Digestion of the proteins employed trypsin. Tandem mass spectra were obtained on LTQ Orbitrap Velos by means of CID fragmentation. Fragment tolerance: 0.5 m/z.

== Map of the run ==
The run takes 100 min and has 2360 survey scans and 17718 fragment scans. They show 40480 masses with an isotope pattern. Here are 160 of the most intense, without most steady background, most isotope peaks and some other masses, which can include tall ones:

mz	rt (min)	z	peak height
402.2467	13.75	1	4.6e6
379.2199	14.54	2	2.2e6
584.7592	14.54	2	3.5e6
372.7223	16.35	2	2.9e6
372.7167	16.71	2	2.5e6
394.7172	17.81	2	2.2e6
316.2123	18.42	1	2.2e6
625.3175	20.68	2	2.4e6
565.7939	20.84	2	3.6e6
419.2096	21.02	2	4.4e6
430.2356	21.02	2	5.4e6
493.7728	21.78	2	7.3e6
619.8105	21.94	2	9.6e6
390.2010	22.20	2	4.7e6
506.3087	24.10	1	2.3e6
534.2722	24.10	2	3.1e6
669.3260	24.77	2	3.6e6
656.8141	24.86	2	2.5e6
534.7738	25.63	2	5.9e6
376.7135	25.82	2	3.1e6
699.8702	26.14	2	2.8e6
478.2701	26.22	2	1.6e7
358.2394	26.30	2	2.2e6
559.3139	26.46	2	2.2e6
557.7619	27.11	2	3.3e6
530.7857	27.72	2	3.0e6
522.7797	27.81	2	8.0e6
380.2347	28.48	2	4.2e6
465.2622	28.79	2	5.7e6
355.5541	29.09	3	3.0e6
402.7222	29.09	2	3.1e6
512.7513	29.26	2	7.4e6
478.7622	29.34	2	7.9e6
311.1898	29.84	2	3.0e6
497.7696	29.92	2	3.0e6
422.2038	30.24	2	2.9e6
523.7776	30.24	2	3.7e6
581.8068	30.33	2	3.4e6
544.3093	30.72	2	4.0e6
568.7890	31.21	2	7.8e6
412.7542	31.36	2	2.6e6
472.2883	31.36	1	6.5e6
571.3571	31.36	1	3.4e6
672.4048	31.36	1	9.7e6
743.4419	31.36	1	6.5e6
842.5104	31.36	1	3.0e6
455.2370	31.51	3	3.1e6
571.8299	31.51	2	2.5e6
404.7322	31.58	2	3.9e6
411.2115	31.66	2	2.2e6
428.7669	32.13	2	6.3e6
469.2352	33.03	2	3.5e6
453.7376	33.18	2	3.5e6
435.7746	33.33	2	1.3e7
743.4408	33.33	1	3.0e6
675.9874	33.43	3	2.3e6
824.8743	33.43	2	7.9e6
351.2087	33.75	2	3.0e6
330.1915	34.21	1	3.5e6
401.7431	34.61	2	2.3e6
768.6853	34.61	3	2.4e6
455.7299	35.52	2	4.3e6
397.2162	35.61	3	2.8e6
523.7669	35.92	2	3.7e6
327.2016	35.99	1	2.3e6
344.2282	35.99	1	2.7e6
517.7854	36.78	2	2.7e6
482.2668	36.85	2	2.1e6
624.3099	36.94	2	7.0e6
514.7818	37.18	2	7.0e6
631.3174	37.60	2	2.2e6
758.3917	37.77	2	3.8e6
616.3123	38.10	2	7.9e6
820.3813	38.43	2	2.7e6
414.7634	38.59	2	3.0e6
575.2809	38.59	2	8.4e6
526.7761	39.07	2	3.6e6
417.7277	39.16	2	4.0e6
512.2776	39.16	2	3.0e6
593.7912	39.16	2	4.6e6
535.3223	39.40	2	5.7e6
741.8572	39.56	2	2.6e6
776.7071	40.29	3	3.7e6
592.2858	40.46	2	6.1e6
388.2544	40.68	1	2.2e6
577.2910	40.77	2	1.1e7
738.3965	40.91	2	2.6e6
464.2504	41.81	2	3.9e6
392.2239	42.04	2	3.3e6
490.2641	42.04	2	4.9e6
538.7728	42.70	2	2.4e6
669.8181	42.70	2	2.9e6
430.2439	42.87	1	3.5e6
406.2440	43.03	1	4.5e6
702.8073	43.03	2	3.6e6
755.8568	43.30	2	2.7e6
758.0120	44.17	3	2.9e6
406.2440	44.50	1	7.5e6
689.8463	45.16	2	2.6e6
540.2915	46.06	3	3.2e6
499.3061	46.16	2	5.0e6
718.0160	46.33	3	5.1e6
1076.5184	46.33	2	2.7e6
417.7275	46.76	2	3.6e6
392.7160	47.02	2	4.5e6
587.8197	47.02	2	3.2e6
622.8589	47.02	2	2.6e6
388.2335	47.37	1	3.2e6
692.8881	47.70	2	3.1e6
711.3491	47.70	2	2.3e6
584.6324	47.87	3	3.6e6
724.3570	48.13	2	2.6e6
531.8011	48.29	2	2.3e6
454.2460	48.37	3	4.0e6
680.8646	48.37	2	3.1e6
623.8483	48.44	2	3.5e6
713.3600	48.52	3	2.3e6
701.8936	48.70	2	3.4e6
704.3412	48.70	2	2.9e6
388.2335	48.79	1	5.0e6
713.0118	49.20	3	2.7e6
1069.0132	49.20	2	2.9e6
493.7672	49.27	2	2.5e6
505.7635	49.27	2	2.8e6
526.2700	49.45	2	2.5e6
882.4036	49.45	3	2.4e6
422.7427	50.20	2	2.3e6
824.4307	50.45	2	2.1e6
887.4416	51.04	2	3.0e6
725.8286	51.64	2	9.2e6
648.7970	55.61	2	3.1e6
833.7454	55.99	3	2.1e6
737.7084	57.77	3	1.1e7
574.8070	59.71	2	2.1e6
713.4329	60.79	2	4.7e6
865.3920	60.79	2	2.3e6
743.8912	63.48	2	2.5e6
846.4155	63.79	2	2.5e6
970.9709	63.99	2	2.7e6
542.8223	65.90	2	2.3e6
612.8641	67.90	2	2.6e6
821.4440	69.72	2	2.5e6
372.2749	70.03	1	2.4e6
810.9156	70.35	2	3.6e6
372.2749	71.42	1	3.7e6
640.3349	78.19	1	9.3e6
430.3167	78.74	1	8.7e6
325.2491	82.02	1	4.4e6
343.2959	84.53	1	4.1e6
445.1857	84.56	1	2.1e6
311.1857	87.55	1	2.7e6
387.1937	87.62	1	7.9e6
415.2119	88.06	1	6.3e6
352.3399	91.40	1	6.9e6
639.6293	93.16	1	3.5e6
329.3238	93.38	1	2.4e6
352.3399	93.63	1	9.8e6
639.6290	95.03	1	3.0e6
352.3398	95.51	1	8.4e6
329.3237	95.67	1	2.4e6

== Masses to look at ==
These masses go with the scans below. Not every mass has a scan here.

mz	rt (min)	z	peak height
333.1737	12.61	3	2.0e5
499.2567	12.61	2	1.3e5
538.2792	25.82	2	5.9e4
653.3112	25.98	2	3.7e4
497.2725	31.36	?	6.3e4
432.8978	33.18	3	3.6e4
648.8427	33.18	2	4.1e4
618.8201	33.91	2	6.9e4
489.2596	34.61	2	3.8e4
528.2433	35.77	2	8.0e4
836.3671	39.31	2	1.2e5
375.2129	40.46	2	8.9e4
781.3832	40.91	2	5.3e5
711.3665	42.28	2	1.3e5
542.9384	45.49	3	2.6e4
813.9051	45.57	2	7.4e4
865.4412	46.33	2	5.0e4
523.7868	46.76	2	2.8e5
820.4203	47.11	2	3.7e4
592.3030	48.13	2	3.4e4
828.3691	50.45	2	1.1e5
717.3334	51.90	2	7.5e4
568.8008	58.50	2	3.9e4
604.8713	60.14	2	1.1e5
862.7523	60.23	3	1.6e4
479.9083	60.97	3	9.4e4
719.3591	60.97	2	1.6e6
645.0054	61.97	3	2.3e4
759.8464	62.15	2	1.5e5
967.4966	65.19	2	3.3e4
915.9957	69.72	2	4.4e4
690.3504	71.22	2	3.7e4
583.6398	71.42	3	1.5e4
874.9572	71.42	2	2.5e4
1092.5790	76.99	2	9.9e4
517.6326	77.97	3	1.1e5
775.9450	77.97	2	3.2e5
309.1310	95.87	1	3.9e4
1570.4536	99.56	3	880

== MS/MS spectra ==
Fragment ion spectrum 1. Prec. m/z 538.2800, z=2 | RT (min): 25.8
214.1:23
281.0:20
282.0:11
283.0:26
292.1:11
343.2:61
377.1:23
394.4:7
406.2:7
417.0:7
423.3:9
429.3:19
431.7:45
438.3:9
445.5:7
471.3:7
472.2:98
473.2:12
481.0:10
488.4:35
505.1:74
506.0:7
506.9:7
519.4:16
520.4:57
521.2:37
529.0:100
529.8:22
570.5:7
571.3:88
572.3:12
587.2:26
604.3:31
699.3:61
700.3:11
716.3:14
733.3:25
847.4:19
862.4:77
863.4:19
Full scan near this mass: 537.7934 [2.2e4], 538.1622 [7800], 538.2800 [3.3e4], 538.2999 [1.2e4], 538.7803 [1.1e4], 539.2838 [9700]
Fragment assignments:
214.1	b(2)
343.2	y(3)
377.1	b(3)
431.7	y(7)^2+
472.2	y(4)
473.2	y(4) M+1
529.0	prec-18^2+
571.3	y(5)
572.3	y(5) M+1
587.2	b(5)-17
604.3	b(5)
699.3	y(6)
700.3	y(6) M+1
716.3	b(6)-17
733.3	b(6)
862.4	y(7)
863.4	y(7) M+1
Leading candidate: VNYQVEPAR, 0.95

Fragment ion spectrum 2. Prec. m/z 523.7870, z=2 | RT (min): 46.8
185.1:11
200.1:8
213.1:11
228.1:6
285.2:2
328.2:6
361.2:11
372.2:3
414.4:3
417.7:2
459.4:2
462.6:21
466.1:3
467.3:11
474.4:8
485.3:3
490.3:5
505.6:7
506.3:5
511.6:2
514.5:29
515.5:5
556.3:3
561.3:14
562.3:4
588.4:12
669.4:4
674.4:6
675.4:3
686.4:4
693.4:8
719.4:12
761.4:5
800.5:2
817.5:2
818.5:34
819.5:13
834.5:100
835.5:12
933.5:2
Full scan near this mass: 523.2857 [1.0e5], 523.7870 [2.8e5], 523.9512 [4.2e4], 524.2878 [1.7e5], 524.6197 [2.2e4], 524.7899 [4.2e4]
Fragment assignments:
185.1	a(2)
213.1	b(2)
328.2	b(3)
361.2	y(3)
417.7	y(7)^2+
459.4	b(4)
467.3	y(8)^2+
474.4	y(4)
556.3	b(5)-17
588.4	y(5)
669.4	b(6)-17
686.4	b(6)
719.4	y(6)
817.5	y(7)-17
834.5	y(7)
835.5	y(7) M+1
933.5	y(8)
Leading candidate: LVDMNLSVR, 0.99

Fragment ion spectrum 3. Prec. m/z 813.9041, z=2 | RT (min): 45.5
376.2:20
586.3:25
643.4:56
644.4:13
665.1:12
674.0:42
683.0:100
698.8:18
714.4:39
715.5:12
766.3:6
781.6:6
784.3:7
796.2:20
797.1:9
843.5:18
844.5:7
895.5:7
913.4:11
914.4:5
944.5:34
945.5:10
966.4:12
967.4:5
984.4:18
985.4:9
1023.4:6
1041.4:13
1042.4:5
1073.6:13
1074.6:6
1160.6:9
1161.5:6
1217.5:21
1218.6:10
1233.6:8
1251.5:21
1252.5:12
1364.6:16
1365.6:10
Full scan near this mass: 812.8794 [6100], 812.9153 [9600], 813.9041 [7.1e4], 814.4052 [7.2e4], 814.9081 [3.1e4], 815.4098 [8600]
Fragment assignments:
376.2	y(3)
586.3	y(5)
643.4	y(6)
644.4	y(6) M+1
665.1	b(6)-18
674.0	y(13)-18^2+
683.0	y(13)^2+
714.4	y(7)
715.5	y(7) M+1
766.3	b(7)-18
784.3	b(7)
843.5	y(8)
844.5	y(8) M+1
895.5	b(8)-18
913.4	b(8)
914.4	b(8) M+1
944.5	y(9)
945.5	y(9) M+1
966.4	b(9)-18
984.4	b(9)
985.4	b(9) M+1
1023.4	b(10)-18
1041.4	b(10)
1042.4	b(10) M+1
1073.6	y(10)
1074.6	y(10) M+1
1160.6	y(11)
1161.5	y(11) M+1
1217.5	y(12)
1218.6	y(12) M+1
1233.6	b(12)-18
1251.5	b(12)
1252.5	b(12) M+1
1364.6	y(13)
1365.6	y(13) M+1
Leading candidate: YVFGSETEAGPITQK, 0.99

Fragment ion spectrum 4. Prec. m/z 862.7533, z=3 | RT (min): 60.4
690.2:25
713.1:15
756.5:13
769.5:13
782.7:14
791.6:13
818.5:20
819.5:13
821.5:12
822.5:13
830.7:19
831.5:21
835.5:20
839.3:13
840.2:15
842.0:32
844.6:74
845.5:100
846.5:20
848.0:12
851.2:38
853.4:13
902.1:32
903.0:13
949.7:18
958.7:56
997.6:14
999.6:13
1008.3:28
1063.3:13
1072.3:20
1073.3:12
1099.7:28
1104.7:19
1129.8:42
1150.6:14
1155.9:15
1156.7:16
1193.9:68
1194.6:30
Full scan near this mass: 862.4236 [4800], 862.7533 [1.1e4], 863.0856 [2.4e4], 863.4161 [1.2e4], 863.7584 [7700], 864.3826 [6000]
Fragment assignments:
690.2	y(6)
818.5	y(7)
819.5	y(7) M+1
839.3	y(22)^3+
845.5	y(14)^2+
902.1	y(15)^2+
958.7	y(16)^2+
1008.3	y(17)^2+
1072.3	y(18)^2+
1129.8	y(19)^2+
1193.9	y(21)^2+
Leading candidate: AEGADQVILTDHNEFQQSISDIR, 0.90

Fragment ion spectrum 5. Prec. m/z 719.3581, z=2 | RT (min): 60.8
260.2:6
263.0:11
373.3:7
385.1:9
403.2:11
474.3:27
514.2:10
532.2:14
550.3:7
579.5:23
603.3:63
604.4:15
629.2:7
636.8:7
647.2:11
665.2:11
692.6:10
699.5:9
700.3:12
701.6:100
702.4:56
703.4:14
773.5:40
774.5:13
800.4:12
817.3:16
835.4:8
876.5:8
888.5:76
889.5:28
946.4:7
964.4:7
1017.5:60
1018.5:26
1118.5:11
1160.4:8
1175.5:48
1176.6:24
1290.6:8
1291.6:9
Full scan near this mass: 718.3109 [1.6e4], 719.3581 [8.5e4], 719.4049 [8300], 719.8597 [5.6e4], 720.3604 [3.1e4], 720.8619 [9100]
Fragment assignments:
260.2	y(2)
263.0	b(2)
373.3	y(3)
403.2	b(4)-18
474.3	y(4)
532.2	b(5)-18
550.3	b(5)
579.5	y(11)-18^2+
603.3	y(5)
604.4	y(5) M+1
636.8	y(12)-18^2+
647.2	b(6)-18
665.2	b(6)
702.4	y(6)
703.4	y(6) M+1
773.5	y(7)
774.5	y(7) M+1
817.3	b(8)-18
835.4	b(8)
888.5	y(8)
889.5	y(8) M+1
946.4	b(9)-18
964.4	b(9)
1017.5	y(9)
1018.5	y(9) M+1
1118.5	y(10)
1160.4	b(11)-18
1175.5	y(11)
1176.6	y(11) M+1
1290.6	y(12)
1291.6	b(12)
Leading candidate: FDGTEDAVETIIK, 0.99

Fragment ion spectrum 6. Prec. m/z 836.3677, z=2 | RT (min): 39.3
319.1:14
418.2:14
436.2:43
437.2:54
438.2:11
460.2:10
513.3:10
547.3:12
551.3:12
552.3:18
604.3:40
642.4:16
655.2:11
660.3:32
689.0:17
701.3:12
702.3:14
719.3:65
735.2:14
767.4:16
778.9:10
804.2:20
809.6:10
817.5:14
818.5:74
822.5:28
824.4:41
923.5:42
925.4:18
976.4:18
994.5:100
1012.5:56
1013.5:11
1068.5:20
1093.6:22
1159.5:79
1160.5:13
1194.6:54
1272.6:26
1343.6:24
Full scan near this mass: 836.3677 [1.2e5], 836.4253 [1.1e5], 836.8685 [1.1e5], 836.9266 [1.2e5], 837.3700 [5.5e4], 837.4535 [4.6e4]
Fragment assignments:
418.2	y(4)
513.3	b(6)
547.3	y(5)
604.3	y(6)
642.4	b(7)-18
660.3	b(7)
767.4	y(7)
778.9	y(16)^2+
824.4	y(8)
925.4	y(9)
1012.5	y(10)
1013.5	y(10) M+1
1068.5	b(11)
1159.5	y(11)
1160.5	y(11) M+1
1272.6	y(12)
1343.6	y(13)
Leading candidate: DGGVAIM(ox)STGYGEGEGR, 0.99

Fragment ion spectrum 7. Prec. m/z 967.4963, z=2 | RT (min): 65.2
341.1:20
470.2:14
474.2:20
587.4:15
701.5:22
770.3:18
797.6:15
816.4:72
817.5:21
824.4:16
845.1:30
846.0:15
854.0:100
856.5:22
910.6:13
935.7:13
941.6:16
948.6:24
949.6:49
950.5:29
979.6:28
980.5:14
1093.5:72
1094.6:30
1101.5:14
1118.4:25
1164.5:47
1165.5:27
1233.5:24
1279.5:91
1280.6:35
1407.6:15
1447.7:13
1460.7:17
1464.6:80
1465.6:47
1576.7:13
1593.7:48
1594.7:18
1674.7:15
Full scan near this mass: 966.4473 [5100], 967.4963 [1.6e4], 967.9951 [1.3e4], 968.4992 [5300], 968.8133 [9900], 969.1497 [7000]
Fragment assignments:
341.1	b(3)
470.2	b(4)
474.2	y(4)
587.4	y(5)
701.5	y(6)
770.3	b(7)
797.6	y(14)^2+
816.4	y(7)
817.5	y(7) M+1
824.4	b(8)-17
845.1	y(15)-18^2+
854.0	y(15)^2+
910.6	y(16)^2+
979.6	y(8)
980.5	y(8) M+1
1093.5	y(9)
1094.6	y(9) M+1
1101.5	b(10)-17
1118.4	b(10)
1164.5	y(10)
1165.5	y(10) M+1
1233.5	b(11)
1279.5	y(11)
1280.6	y(11) M+1
1407.6	y(12)
1447.7	y(13)-17
1460.7	b(13)
1464.6	y(13)
1465.6	y(13) M+1
1576.7	y(14)-17
1593.7	y(14)
1594.7	y(14) M+1
1674.7	b(15)
Leading candidate: NLLEGQDANYN(deam)NLTIIK, 0.95

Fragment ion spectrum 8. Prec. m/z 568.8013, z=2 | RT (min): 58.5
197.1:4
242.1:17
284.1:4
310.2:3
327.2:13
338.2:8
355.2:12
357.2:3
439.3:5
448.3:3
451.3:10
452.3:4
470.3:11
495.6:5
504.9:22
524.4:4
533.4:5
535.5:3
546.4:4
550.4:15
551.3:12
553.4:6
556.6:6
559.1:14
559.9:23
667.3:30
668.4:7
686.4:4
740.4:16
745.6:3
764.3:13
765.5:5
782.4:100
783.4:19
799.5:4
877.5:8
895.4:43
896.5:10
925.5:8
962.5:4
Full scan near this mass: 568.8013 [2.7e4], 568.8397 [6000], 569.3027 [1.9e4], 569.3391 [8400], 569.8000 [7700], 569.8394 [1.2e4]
Fragment assignments:
242.1	b(3)
327.2	a(4)
338.2	y(2)
355.2	b(4)
439.3	y(7)-18^2+
448.3	y(7)^2+
451.3	y(3)
470.3	b(5)
504.9	y(8)^2+
533.4	y(9)^2+
553.4	b(6)-18
559.9	prec-18^2+
667.3	y(5)
686.4	b(7)
764.3	y(6)-18
765.5	y(6)-18 M+1
782.4	y(6)
783.4	y(6) M+1
799.5	b(8)
877.5	y(7)-18
895.4	y(7)
896.5	y(7) M+1
962.5	b(9)
Leading candidate: AGLLDTDLYR, 0.99

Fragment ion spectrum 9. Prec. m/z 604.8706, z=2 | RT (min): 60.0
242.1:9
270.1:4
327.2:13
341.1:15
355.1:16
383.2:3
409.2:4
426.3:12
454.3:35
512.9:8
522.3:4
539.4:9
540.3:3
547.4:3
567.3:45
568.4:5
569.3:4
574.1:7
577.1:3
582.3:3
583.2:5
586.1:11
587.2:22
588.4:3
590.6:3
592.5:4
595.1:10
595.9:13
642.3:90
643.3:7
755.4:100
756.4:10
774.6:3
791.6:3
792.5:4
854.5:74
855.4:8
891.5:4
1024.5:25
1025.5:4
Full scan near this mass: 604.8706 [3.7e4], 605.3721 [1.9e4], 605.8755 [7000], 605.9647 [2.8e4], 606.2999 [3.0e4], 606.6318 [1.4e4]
Fragment assignments:
242.1	b(3)
327.2	a(4)
355.1	b(4)
426.3	a(5)
454.3	b(5)
512.9	y(10)^2+
539.4	a(6)
567.3	b(6)
568.4	b(6) M+1
595.9	prec-18^2+
642.3	y(6)
643.3	y(6) M+1
755.4	y(7)
756.4	y(7) M+1
854.5	y(8)
855.4	y(8) M+1
891.5	b(9)
1024.5	y(10)
1025.5	y(10) M+1
Leading candidate: AIGLVLPNLNGK, 0.99

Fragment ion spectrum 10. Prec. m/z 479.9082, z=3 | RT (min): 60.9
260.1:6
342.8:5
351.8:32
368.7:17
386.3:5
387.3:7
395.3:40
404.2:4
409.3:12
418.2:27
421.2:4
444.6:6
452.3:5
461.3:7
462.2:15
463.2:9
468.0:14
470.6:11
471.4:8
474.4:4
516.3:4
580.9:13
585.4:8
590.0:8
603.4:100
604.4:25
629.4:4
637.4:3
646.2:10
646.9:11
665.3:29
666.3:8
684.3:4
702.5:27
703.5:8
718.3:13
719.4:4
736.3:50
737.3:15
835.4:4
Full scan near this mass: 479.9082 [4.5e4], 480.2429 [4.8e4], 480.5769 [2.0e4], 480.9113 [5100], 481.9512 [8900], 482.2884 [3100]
The same neutral mass as scan 5, at another charge and at about the same time. The peaks in common include scan 5's b(6), b(8), y(2), y(4), y(5) and y(6).
Fragment assignments:
260.1	y(2)
351.8	y(6)^2+
368.7	b(7)^2+
387.3	y(7)^2+
409.3	b(8)-18^2+
418.2	b(8)^2+
421.2	b(4)
474.4	y(4)
580.9	b(11)-18^2+
585.4	y(5)-18
590.0	b(11)^2+
603.4	y(5)
604.4	y(5) M+1
646.2	y(12)^2+ or b(12)^2+
665.3	b(6)
666.3	b(6) M+1
702.5	y(6)
703.5	y(6) M+1
718.3	b(7)-18
719.4	b(7)-18 M+1
736.3	b(7)
737.3	b(7) M+1
835.4	b(8)
Leading candidate: FDGTEDAVETIIK, 0.99

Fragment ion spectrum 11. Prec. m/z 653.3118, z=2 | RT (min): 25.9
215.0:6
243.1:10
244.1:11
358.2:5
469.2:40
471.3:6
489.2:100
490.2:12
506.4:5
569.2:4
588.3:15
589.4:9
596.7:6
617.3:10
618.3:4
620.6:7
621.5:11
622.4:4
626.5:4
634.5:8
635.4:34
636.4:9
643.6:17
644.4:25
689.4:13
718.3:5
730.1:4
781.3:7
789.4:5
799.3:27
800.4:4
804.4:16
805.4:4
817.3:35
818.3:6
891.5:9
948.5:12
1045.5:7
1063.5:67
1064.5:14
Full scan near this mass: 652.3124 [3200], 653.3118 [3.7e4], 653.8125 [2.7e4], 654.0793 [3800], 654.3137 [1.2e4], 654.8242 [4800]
Fragment assignments:
215.0	a(2)
243.1	b(2)
358.2	b(3)
471.3	y(5)-18
489.2	y(5)
490.2	y(5) M+1
588.3	y(6)
596.7	y(12)^2+
617.3	b(6)
618.3	b(6) M+1
644.4	prec-18^2+
689.4	y(7)
718.3	b(7)
789.4	a(8)
799.3	b(8)-18
804.4	y(8)
805.4	y(8) M+1
817.3	b(8)
818.3	b(8) M+1
891.5	y(9)
948.5	y(10)
1045.5	y(11)-18
1063.5	y(11)
1064.5	y(11) M+1
Leading candidate: IEDGSDTVPSASK, 0.99

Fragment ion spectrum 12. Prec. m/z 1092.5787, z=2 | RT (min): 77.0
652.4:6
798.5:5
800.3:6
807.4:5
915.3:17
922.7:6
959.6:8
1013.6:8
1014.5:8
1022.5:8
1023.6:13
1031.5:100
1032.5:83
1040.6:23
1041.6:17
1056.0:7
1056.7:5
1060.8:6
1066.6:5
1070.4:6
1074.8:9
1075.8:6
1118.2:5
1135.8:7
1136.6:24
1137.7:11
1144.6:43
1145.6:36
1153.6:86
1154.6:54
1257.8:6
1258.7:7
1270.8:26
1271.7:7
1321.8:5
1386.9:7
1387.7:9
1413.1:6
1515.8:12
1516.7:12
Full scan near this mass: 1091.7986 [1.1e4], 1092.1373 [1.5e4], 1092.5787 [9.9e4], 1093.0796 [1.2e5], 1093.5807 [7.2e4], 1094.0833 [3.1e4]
Fragment assignments:
652.4	b(7)-17
798.5	b(8)
1013.6	y(10)-18
1022.5	b(10)-18
1023.6	b(10)-17
1031.5	y(10)
1032.5	y(10) M+1
1040.6	b(10)
1041.6	b(10) M+1
1135.8	b(11)-18
1136.6	b(11)-17
1137.7	b(11)-17 M+1
1144.6	y(11)
1145.6	y(11) M+1
1153.6	b(11)
1154.6	b(11) M+1
1257.8	y(12)
1321.8	b(13)
1386.9	y(13)
1515.8	y(14)
1516.7	y(14) M+1
Leading candidate: NVTAGLIEEILPAGSIDNTTR, 0.90

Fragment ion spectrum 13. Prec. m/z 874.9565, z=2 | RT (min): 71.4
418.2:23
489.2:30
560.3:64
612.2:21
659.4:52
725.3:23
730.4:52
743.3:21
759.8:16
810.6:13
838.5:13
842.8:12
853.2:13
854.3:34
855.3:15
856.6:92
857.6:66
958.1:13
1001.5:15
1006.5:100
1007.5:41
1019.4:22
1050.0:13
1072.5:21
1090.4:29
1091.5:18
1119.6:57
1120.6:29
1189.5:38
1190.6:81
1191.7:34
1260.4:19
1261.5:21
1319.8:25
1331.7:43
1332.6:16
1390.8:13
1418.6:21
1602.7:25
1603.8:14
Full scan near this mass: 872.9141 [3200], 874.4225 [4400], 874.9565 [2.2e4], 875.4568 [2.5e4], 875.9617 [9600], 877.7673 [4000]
Fragment assignments:
418.2	y(4)
489.2	y(5)
560.3	y(6)
612.2	b(6)-18
659.4	y(7)
725.3	b(7)-18
730.4	y(8)
743.3	b(7)
759.8	y(15)^2+
810.6	y(16)^2+
854.3	b(8)-18
855.3	b(8)-18 M+1
1001.5	b(9)-18
1006.5	y(10)
1007.5	y(10) M+1
1019.4	b(9)
1072.5	b(10)-18
1090.4	b(10)
1091.5	b(10) M+1
1119.6	y(11)
1120.6	y(11) M+1
1189.5	b(11)
1190.6	y(12)
1191.7	y(12) M+1
1260.4	b(12)
1319.8	y(13)
1331.7	b(13)
1332.6	b(13) M+1
1390.8	y(14)
1418.6	b(14)
1602.7	b(16)
1603.8	b(16) M+1
Leading candidate: ETQAEALEFAVAASALK, 0.99

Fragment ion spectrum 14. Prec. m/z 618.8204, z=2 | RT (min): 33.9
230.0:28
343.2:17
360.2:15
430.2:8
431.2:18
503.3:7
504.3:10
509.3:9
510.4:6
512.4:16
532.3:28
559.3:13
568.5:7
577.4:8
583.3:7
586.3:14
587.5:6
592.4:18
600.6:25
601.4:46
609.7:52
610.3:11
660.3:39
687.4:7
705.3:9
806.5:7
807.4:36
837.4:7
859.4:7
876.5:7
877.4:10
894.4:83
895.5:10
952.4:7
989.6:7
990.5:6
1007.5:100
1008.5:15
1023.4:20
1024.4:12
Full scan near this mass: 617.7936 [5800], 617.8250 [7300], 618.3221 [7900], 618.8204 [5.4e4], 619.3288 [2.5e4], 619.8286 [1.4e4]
Fragment assignments:
230.0	b(2)
343.2	b(3)
360.2	y(3)
430.2	b(4)
431.2	y(4)
504.3	y(9)^2+
532.3	y(5)
559.3	b(5)-18
568.5	y(10)^2+
577.4	b(5)
609.7	prec-18^2+
660.3	y(6)
687.4	b(6)-18
705.3	b(6)
806.5	b(7)
807.4	y(7)
859.4	b(8)-18
876.5	y(8)-18
877.4	b(8)
894.4	y(8)
895.5	y(8) M+1
989.6	y(9)-18
1007.5	y(9)
1008.5	y(9) M+1
Leading candidate: TQLSFQTAANR, 0.99

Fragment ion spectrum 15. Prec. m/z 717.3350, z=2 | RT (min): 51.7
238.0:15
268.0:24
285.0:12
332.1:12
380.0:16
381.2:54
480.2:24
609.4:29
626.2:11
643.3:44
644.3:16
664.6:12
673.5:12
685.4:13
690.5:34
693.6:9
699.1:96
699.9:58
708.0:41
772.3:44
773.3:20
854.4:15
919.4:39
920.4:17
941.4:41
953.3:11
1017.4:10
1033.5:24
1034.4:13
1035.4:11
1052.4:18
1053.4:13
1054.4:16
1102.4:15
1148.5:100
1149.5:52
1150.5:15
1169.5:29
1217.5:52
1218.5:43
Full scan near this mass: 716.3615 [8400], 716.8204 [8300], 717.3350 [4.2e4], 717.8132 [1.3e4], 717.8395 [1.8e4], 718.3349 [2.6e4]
Fragment assignments:
332.1	y(3)
380.0	b(3)
708.0	prec-18^2+
854.4	y(7)
941.4	y(8)
1054.4	y(9)
1102.4	b(9)
1169.5	y(10)
Leading candidate: TYDLSEMYVANK, 0.70; else TYDLSEM(ox)FVANK, 0.10

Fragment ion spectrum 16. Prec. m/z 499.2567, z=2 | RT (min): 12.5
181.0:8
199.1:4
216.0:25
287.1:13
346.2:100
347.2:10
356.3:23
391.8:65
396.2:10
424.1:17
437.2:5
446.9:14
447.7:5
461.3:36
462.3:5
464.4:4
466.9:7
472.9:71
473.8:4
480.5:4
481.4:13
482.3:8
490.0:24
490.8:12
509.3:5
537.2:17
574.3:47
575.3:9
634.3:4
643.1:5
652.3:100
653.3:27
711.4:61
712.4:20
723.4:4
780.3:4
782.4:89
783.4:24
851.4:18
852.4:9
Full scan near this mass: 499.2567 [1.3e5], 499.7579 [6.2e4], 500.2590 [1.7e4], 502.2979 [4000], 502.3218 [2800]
Fragment assignments:
199.1	b(2)-17
216.0	b(2)
287.1	b(3)
346.2	y(4)
356.3	y(7)^2+
391.8	y(8)^2+
396.2	a(4)
424.1	b(4)
446.9	y(9)-18^2+
461.3	y(5)
462.3	y(5) M+1
490.0	prec-18^2+
509.3	a(5)
537.2	b(5)
574.3	y(6)
575.3	y(6) M+1
634.3	b(6)-18
652.3	b(6)
653.3	b(6) M+1
711.4	y(7)
712.4	y(7) M+1
723.4	b(7)
780.3	b(8)
782.4	y(8)
783.4	y(8) M+1
851.4	b(9)
852.4	b(9) M+1
Leading candidate: SQAHLDAGAK, 0.99

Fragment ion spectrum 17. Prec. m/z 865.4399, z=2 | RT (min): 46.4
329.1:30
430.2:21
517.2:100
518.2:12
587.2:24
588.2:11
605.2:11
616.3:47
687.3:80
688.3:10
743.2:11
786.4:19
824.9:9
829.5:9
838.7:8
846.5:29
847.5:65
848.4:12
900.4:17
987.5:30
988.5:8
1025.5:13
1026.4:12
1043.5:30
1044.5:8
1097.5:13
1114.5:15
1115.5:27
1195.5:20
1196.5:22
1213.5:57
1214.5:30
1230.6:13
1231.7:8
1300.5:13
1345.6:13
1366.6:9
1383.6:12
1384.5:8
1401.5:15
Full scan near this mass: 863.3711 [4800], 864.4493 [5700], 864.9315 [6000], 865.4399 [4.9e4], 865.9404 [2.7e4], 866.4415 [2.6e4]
Fragment assignments:
329.1	y(3)
430.2	y(4)
517.2	y(5)
518.2	y(5) M+1
587.2	a(6)
616.3	y(6)
687.3	y(7)
688.3	y(7) M+1
743.2	b(7)
786.4	y(8)
900.4	y(9)
987.5	y(10)
988.5	y(10) M+1
1025.5	b(10)-18
1043.5	b(10)
1044.5	b(10) M+1
1097.5	y(11)-18 or b(11)-17
1114.5	b(11)
1115.5	y(11)
1195.5	b(12)-18
1196.5	b(12)-17
1213.5	b(12)
1214.5	b(12) M+1
1230.6	y(12)
1231.7	y(12) M+1
1300.5	b(13)
1345.6	y(13)
1383.6	b(14)-18
1384.5	b(14)-18 M+1
1401.5	b(14)
Leading candidate: LGLTDDQSNVAVSTPGR, 0.99

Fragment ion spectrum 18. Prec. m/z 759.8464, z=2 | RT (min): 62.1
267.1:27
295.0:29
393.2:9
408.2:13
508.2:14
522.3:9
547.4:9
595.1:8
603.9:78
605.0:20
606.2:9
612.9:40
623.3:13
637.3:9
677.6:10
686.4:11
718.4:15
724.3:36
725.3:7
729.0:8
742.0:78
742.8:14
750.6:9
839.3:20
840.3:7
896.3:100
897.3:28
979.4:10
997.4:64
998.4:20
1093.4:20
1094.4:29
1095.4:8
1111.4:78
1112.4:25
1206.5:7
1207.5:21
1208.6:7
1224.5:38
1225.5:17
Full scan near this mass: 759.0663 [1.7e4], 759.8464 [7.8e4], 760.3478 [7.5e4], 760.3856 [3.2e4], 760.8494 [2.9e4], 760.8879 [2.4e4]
Fragment assignments:
267.1	a(2)
295.0	b(2)
393.2	y(3)
408.2	b(3)
508.2	y(4)
522.3	b(4)
547.4	y(10)-18^2+
603.9	y(11)-18^2+
612.9	y(11)^2+
623.3	b(5)
637.3	y(5)
686.4	y(12)^2+
724.3	y(6)
725.3	y(6) M+1
750.6	prec-18^2+
839.3	y(7)
840.3	y(7) M+1
896.3	y(8)
897.3	y(8) M+1
979.4	y(9)-18
997.4	y(9)
998.4	y(9) M+1
1093.4	y(10)-18
1094.4	y(10)-17
1095.4	y(10)-17 M+1
1111.4	y(10)
1112.4	y(10) M+1
1206.5	y(11)-18
1207.5	y(11)-17
1208.6	y(11)-17 M+1
1224.5	y(11)
1225.5	y(11) M+1
Leading candidate: FFLNTGDSEDFAR, 0.99

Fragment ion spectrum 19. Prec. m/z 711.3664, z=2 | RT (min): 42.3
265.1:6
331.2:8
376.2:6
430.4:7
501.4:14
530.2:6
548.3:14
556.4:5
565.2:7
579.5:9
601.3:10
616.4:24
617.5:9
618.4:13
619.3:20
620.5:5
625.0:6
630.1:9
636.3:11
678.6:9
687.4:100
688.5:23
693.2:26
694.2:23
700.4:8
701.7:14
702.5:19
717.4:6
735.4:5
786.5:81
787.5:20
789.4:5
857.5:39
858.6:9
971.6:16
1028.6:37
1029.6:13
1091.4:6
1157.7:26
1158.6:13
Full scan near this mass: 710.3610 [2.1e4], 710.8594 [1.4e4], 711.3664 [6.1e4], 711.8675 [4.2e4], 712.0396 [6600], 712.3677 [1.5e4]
Fragment assignments:
265.1	b(2)
331.2	y(3)
376.2	b(3)-18
430.4	y(4)
501.4	y(5)
548.3	b(5)-17
565.2	b(5)
579.5	y(12)^2+
616.4	y(6)
617.5	y(6) M+1
618.4	b(6)-18
619.3	b(6)-17
620.5	b(6)-17 M+1
630.1	y(13)^2+
636.3	b(6)
687.4	y(7)
688.5	y(7) M+1
702.5	prec-18^2+
717.4	b(7)-18
735.4	b(7)
786.5	y(8)
787.5	y(8) M+1
789.4	b(8)-17
857.5	y(9)
858.6	y(9) M+1
971.6	y(10)
1028.6	y(11)
1029.6	y(11) M+1
1091.4	b(11)
1157.7	y(12)
1158.6	y(12) M+1
Leading candidate: YTEGNAVADAVIAK, 0.99

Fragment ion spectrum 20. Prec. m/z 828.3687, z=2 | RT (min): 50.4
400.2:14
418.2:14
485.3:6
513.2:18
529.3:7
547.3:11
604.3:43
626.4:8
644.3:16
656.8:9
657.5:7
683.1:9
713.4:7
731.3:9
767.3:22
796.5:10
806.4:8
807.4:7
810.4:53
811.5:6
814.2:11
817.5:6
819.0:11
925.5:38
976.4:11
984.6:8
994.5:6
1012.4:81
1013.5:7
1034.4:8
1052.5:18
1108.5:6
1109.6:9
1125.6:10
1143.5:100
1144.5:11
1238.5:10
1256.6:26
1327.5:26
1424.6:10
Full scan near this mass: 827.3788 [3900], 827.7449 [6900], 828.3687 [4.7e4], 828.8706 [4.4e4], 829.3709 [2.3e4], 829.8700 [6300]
Against scan 6, this peptide measures about 16.00 Da lighter. Recurring here: scan 6's b(6), y(4), y(5), y(6), y(7), y(9) and y(10). Shifted by that mass: that scan's b(7) to 644.3, b(11) to 1052.5, y(11) to 1143.5, y(12) to 1256.6, y(13) to 1327.5.
Fragment assignments:
400.2	b(5)
418.2	y(4)
485.3	a(6)
513.2	b(6)
529.3	y(5)-18
547.3	y(5)
604.3	y(6)
626.4	b(7)-18
644.3	b(7)
713.4	b(8)-18
731.3	b(8)
767.3	y(7)
806.4	y(8)-18
925.5	y(9)
994.5	y(10)-18
1012.4	y(10)
1013.5	y(10) M+1
1034.4	b(11)-18
1052.5	b(11)
1109.6	b(12)
1125.6	y(11)-18
1143.5	y(11)
1144.5	y(11) M+1
1238.5	b(13)
1256.6	y(12)
1327.5	y(13)
1424.6	b(15)
Leading candidate: DGGVAIMSTGYGEGEGR, 0.99

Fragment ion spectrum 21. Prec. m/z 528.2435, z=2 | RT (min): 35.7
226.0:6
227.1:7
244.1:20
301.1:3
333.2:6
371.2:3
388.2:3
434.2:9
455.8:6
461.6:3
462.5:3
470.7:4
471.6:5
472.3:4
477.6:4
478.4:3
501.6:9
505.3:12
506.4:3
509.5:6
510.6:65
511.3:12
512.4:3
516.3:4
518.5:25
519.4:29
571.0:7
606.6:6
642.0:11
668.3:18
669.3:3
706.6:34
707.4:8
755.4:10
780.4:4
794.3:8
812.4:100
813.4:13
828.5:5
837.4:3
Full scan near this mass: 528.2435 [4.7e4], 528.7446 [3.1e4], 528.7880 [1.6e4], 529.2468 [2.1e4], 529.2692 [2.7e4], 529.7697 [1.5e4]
Fragment assignments:
226.0	b(2)-18
227.1	b(2)-17
244.1	b(2)
301.1	b(3)
333.2	y(2)
371.2	b(4)-17
388.2	b(4)
434.2	y(3)
505.3	y(4)
506.4	y(4) M+1
519.4	prec-18^2+
668.3	y(5)
669.3	y(5) M+1
755.4	y(6)
794.3	y(7)-18
812.4	y(7)
813.4	y(7) M+1
Leading candidate: DQGSYATWK, 0.99

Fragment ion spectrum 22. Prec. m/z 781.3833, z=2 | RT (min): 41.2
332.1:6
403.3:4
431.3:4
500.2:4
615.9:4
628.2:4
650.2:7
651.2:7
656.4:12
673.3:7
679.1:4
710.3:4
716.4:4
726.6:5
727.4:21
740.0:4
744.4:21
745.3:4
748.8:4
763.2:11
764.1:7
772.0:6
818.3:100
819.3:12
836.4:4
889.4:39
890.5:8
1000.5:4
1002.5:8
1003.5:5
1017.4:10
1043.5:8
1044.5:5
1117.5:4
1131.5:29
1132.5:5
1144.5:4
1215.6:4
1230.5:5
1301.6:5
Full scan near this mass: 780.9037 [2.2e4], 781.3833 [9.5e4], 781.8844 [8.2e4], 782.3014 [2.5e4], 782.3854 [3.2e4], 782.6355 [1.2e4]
Fragment assignments:
332.1	b(3)
403.3	a(4)
431.3	b(4)
500.2	y(10)-18^2+
615.9	y(12)^2+
650.2	y(6)
656.4	b(6)-17
673.3	b(6)
727.4	b(7)-17
744.4	b(7)
745.3	b(7) M+1
818.3	y(8)
819.3	y(8) M+1
889.4	y(9)
890.5	y(9) M+1
1017.4	y(10)
1131.5	y(11)
1132.5	y(11) M+1
1230.5	y(12)
1301.6	y(13)
Leading candidate: LFAVNQAPAGSDTDR, 0.99

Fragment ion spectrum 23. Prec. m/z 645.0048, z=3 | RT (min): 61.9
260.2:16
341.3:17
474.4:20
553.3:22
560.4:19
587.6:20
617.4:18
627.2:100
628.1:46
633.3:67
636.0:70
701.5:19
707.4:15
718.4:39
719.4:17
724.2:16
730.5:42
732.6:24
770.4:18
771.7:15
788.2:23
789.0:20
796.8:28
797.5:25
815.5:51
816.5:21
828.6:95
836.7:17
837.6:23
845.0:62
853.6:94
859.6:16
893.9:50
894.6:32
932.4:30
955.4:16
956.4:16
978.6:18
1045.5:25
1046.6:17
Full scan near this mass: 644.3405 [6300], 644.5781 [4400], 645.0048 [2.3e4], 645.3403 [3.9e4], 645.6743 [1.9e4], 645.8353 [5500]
Relative to scan 7, this peptide measures about 0.99 Da lighter. Shared peaks include scan 7's b(3), b(7), y(4), y(5), y(6) and y(15)^2+.
Fragment assignments:
260.2	y(2)
341.3	b(3)
474.4	y(4)
587.6	y(5)
701.5	y(6)
730.5	b(13)^2+
732.6	y(13)^2+
770.4	b(7)
796.8	y(14)^2+
815.5	y(7)
816.5	y(7) M+1
828.6	b(15)-18^2+
837.6	b(15)^2+
853.6	y(15)^2+
893.9	b(16)^2+
955.4	b(9)
978.6	y(8)
Leading candidate: NLLEGQDANYNNLTIIK, 0.99

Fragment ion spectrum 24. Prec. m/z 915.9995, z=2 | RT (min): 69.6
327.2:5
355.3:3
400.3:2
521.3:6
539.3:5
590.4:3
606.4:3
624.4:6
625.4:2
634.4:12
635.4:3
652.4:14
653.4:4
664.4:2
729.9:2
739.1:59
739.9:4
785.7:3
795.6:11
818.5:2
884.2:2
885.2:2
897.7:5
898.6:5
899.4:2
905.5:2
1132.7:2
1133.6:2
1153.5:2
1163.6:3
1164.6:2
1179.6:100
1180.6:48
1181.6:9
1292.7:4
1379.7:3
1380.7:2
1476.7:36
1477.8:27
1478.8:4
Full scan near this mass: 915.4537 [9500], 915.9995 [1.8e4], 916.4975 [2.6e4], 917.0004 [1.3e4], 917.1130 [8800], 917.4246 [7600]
Fragment assignments:
327.2	a(4)
355.3	b(4)
521.3	b(6)-18
539.3	b(6)
590.4	y(11)^2+
624.4	a(7)
634.4	b(7)-18
652.4	b(7)
653.4	b(7) M+1
729.9	y(14)-18^2+
739.1	y(14)^2+
795.6	y(15)^2+
818.5	y(8)
1179.6	y(11)
1180.6	y(11) M+1
1292.7	y(12)
1379.7	y(13)
1380.7	y(13) M+1
1476.7	y(14)
1477.8	y(14) M+1
Leading candidate: LGALPSIPTYDEVVAASK, 0.90

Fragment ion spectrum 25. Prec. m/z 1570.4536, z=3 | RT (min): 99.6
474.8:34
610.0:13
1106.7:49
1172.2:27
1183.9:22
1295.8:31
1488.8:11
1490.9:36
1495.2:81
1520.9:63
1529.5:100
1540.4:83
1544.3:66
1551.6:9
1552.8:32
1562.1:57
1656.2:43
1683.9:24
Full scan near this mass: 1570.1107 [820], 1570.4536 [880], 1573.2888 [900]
Fragment assignments: -
Leading candidate: unassigned

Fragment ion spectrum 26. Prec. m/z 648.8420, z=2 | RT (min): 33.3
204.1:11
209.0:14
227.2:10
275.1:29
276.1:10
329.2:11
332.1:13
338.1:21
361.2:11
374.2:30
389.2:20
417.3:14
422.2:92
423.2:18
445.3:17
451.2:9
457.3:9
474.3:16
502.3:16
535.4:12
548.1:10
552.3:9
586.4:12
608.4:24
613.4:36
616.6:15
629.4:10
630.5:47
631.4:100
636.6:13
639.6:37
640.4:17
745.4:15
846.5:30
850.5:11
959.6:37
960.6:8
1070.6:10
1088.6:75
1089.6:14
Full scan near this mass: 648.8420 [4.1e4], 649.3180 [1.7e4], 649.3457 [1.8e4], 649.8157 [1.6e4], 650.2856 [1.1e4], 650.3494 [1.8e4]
Fragment assignments:
209.0	b(2)
338.1	b(3)
389.2	y(3)
451.2	b(4)
552.3	b(5)
613.4	y(10)^2+
629.4	y(5)-17
639.6	prec-18^2+
745.4	y(6)
846.5	y(7)
959.6	y(8)
960.6	y(8) M+1
1070.6	y(9)-18
1088.6	y(9)
1089.6	y(9) M+1
Leading candidate: AHELTVQELEK, 0.99

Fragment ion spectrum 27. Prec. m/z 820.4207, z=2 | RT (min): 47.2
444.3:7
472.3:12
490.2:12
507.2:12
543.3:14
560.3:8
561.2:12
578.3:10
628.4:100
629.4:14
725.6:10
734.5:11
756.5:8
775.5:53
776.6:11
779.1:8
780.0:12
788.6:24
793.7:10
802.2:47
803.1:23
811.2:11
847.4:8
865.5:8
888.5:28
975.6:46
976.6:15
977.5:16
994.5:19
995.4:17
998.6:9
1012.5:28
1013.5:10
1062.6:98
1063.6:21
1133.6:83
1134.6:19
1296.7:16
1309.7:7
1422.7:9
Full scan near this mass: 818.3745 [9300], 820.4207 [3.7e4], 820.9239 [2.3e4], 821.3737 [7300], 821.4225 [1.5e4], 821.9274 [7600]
Fragment assignments:
444.3	y(4)
490.2	b(5)-17
507.2	b(5)
560.3	b(6)-18
561.2	b(6)-17
578.3	b(6)
628.4	y(6)
629.4	y(6) M+1
725.6	y(14)-18^2+
734.5	y(14)^2+
775.5	y(7)
776.6	y(7) M+1
847.4	b(9)-18
865.5	b(9)
888.5	y(8)
975.6	y(9)
976.6	y(9) M+1
994.5	b(10)-18
1012.5	b(10)
1013.5	b(10) M+1
1062.6	y(10)
1063.6	y(10) M+1
1133.6	y(11)
1134.6	y(11) M+1
1296.7	y(12)
1309.7	b(13)
1422.7	b(14)
Leading candidate: TAGNYASSLM(ox)PSLIAK, 0.99

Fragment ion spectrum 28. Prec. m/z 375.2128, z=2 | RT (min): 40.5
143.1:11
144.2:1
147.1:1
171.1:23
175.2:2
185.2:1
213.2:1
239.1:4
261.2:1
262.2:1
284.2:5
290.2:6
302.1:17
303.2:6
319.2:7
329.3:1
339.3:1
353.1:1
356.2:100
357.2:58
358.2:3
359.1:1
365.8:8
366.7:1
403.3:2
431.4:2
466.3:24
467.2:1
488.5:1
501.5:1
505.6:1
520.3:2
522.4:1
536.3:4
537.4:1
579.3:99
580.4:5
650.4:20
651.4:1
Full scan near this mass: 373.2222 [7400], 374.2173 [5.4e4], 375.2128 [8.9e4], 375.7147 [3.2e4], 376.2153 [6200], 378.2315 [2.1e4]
Fragment assignments:
143.1	a(2)
171.1	b(2)
284.2	b(3)
290.2	y(5)^2+
302.1	y(3)-17
319.2	y(3)
466.3	y(4)
467.2	y(4) M+1
579.3	y(5)
580.4	y(5) M+1
650.4	y(6)
651.4	y(6) M+1
Leading candidate: VALFGDK, 0.95

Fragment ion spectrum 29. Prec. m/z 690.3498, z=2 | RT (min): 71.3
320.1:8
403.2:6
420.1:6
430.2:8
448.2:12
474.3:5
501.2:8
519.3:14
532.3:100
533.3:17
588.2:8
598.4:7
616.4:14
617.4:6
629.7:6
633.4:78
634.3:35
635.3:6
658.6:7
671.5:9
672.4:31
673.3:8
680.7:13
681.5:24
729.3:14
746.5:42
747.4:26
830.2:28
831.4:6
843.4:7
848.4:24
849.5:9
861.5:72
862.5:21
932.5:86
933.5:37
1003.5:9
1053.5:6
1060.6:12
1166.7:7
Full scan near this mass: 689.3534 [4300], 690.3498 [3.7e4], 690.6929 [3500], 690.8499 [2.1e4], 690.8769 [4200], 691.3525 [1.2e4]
Fragment assignments:
320.1	b(3)
420.1	a(5)
430.2	b(5)-18
448.2	b(5)
501.2	b(6)-18
519.3	b(6)
532.3	y(4)
533.3	y(4) M+1
588.2	y(11)^2+
616.4	y(5)-17
617.4	y(5)-17 M+1
633.4	y(5)
681.5	prec-18^2+
729.3	b(8)-18
746.5	y(6)
843.4	y(7)-18
848.4	b(9)
849.5	b(9) M+1
861.5	y(7)
862.5	y(7) M+1
932.5	y(8)
933.5	y(8) M+1
1003.5	y(9)
1060.6	y(10)
Leading candidate: FGDGAADLTPLFR, 0.99

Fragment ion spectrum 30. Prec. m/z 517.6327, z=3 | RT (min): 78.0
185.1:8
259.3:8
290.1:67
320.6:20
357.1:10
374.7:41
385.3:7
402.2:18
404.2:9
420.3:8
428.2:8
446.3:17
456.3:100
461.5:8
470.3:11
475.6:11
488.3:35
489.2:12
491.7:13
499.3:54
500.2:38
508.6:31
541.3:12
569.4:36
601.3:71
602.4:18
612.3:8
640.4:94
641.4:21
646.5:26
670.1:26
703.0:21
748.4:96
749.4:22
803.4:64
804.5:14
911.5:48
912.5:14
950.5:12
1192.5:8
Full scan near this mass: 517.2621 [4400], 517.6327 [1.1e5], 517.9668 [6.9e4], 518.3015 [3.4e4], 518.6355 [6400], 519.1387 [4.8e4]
Fragment assignments:
185.1	a(2)
320.6	b(7)^2+
374.7	y(6)^2+
402.2	b(8)^2+
456.3	y(7)^2+
470.3	b(5) or y(4)-18
475.6	b(9)^2+
488.3	y(4)
489.2	y(4) M+1
491.7	y(8)^2+
541.3	y(9)^2+ or a(6)
569.4	b(6)
601.3	y(5)
602.4	y(5) M+1
612.3	a(7)
640.4	b(7)
646.5	b(12)^2+
670.1	y(12)^2+
703.0	b(13)^2+
748.4	y(6)
749.4	y(6) M+1
803.4	b(8)
804.5	b(8) M+1
911.5	y(7)
912.5	y(7) M+1
950.5	b(9)
1192.5	b(11)
Leading candidate: IVGAEVAYFIEVLK, 0.99

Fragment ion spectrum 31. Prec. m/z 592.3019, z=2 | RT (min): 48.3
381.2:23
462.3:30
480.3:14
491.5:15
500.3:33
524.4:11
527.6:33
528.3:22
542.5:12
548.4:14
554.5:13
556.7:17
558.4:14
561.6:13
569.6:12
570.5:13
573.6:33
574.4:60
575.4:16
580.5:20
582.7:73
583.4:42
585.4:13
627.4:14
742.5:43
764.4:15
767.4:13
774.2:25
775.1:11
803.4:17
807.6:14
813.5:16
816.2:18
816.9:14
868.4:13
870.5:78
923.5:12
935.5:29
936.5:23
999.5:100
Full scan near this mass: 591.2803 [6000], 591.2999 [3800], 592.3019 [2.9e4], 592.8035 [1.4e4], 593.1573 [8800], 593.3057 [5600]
Fragment assignments:
381.2	y(3)
462.3	y(4)-18
480.3	y(4)
500.3	y(9)^2+
583.4	prec-18^2+
627.4	y(5)
742.5	y(6)
803.4	b(8)
813.5	y(7)
870.5	y(8)
999.5	y(9)
Leading candidate: ALEGADFVYAK, 0.99

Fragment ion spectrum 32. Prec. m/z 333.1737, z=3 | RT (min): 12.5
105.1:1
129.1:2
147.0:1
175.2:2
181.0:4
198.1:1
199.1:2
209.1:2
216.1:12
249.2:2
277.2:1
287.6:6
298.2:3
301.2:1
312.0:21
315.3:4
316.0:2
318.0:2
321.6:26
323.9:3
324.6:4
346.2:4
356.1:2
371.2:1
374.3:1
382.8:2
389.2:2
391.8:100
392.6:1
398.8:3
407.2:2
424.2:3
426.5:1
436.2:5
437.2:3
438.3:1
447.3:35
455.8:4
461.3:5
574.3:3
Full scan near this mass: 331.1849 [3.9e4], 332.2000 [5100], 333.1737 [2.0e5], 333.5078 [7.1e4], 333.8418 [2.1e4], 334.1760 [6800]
Same neutral mass as scan 16, in a different charge state and at about the same time. The peaks in common include scan 16's b(2), b(4), y(4), y(5), y(6), y(7)^2+ and y(8)^2+.
Fragment assignments:
129.1	y(1)-18
216.1	b(2)
287.6	y(6)^2+
346.2	y(4)
356.1	y(7)^2+
391.8	y(8)^2+
407.2	b(4)-17
424.2	b(4)
455.8	y(9)^2+
461.3	y(5)
574.3	y(6)
Leading candidate: SQAHLDAGAK, 0.99

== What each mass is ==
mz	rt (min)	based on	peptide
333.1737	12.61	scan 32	SQAHLDAGAK
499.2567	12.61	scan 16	SQAHLDAGAK
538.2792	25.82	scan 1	VNYQVEPAR
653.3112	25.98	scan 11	IEDGSDTVPSASK
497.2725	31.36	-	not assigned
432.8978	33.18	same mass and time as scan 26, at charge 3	AHELTVQELEK
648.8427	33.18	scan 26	AHELTVQELEK
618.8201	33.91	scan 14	TQLSFQTAANR
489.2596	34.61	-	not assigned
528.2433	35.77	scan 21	DQGSYATWK
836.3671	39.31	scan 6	DGGVAIM(ox)STGYGEGEGR
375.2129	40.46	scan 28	VALFGDK
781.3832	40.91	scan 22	LFAVNQAPAGSDTDR
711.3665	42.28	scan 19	YTEGNAVADAVIAK
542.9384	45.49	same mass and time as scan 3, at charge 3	YVFGSETEAGPITQK
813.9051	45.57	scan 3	YVFGSETEAGPITQK
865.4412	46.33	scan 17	LGLTDDQSNVAVSTPGR
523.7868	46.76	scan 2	LVDMNLSVR
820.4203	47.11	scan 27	TAGNYASSLM(ox)PSLIAK
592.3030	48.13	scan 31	ALEGADFVYAK
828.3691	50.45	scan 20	DGGVAIMSTGYGEGEGR
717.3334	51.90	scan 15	TYDLSEMYVANK (uncertain)
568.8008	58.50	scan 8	AGLLDTDLYR
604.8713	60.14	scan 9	AIGLVLPNLNGK
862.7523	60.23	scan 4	AEGADQVILTDHNEFQQSISDIR
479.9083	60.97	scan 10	FDGTEDAVETIIK
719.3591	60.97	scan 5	FDGTEDAVETIIK
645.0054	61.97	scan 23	NLLEGQDANYNNLTIIK
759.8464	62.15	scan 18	FFLNTGDSEDFAR
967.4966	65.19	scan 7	NLLEGQDANYN(deam)NLTIIK
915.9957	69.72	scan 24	LGALPSIPTYDEVVAASK
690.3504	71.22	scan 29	FGDGAADLTPLFR
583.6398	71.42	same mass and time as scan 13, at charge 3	ETQAEALEFAVAASALK
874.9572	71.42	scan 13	ETQAEALEFAVAASALK
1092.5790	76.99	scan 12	NVTAGLIEEILPAGSIDNTTR
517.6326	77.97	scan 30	IVGAEVAYFIEVLK
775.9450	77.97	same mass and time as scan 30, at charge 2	IVGAEVAYFIEVLK
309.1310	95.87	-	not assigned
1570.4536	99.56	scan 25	not assigned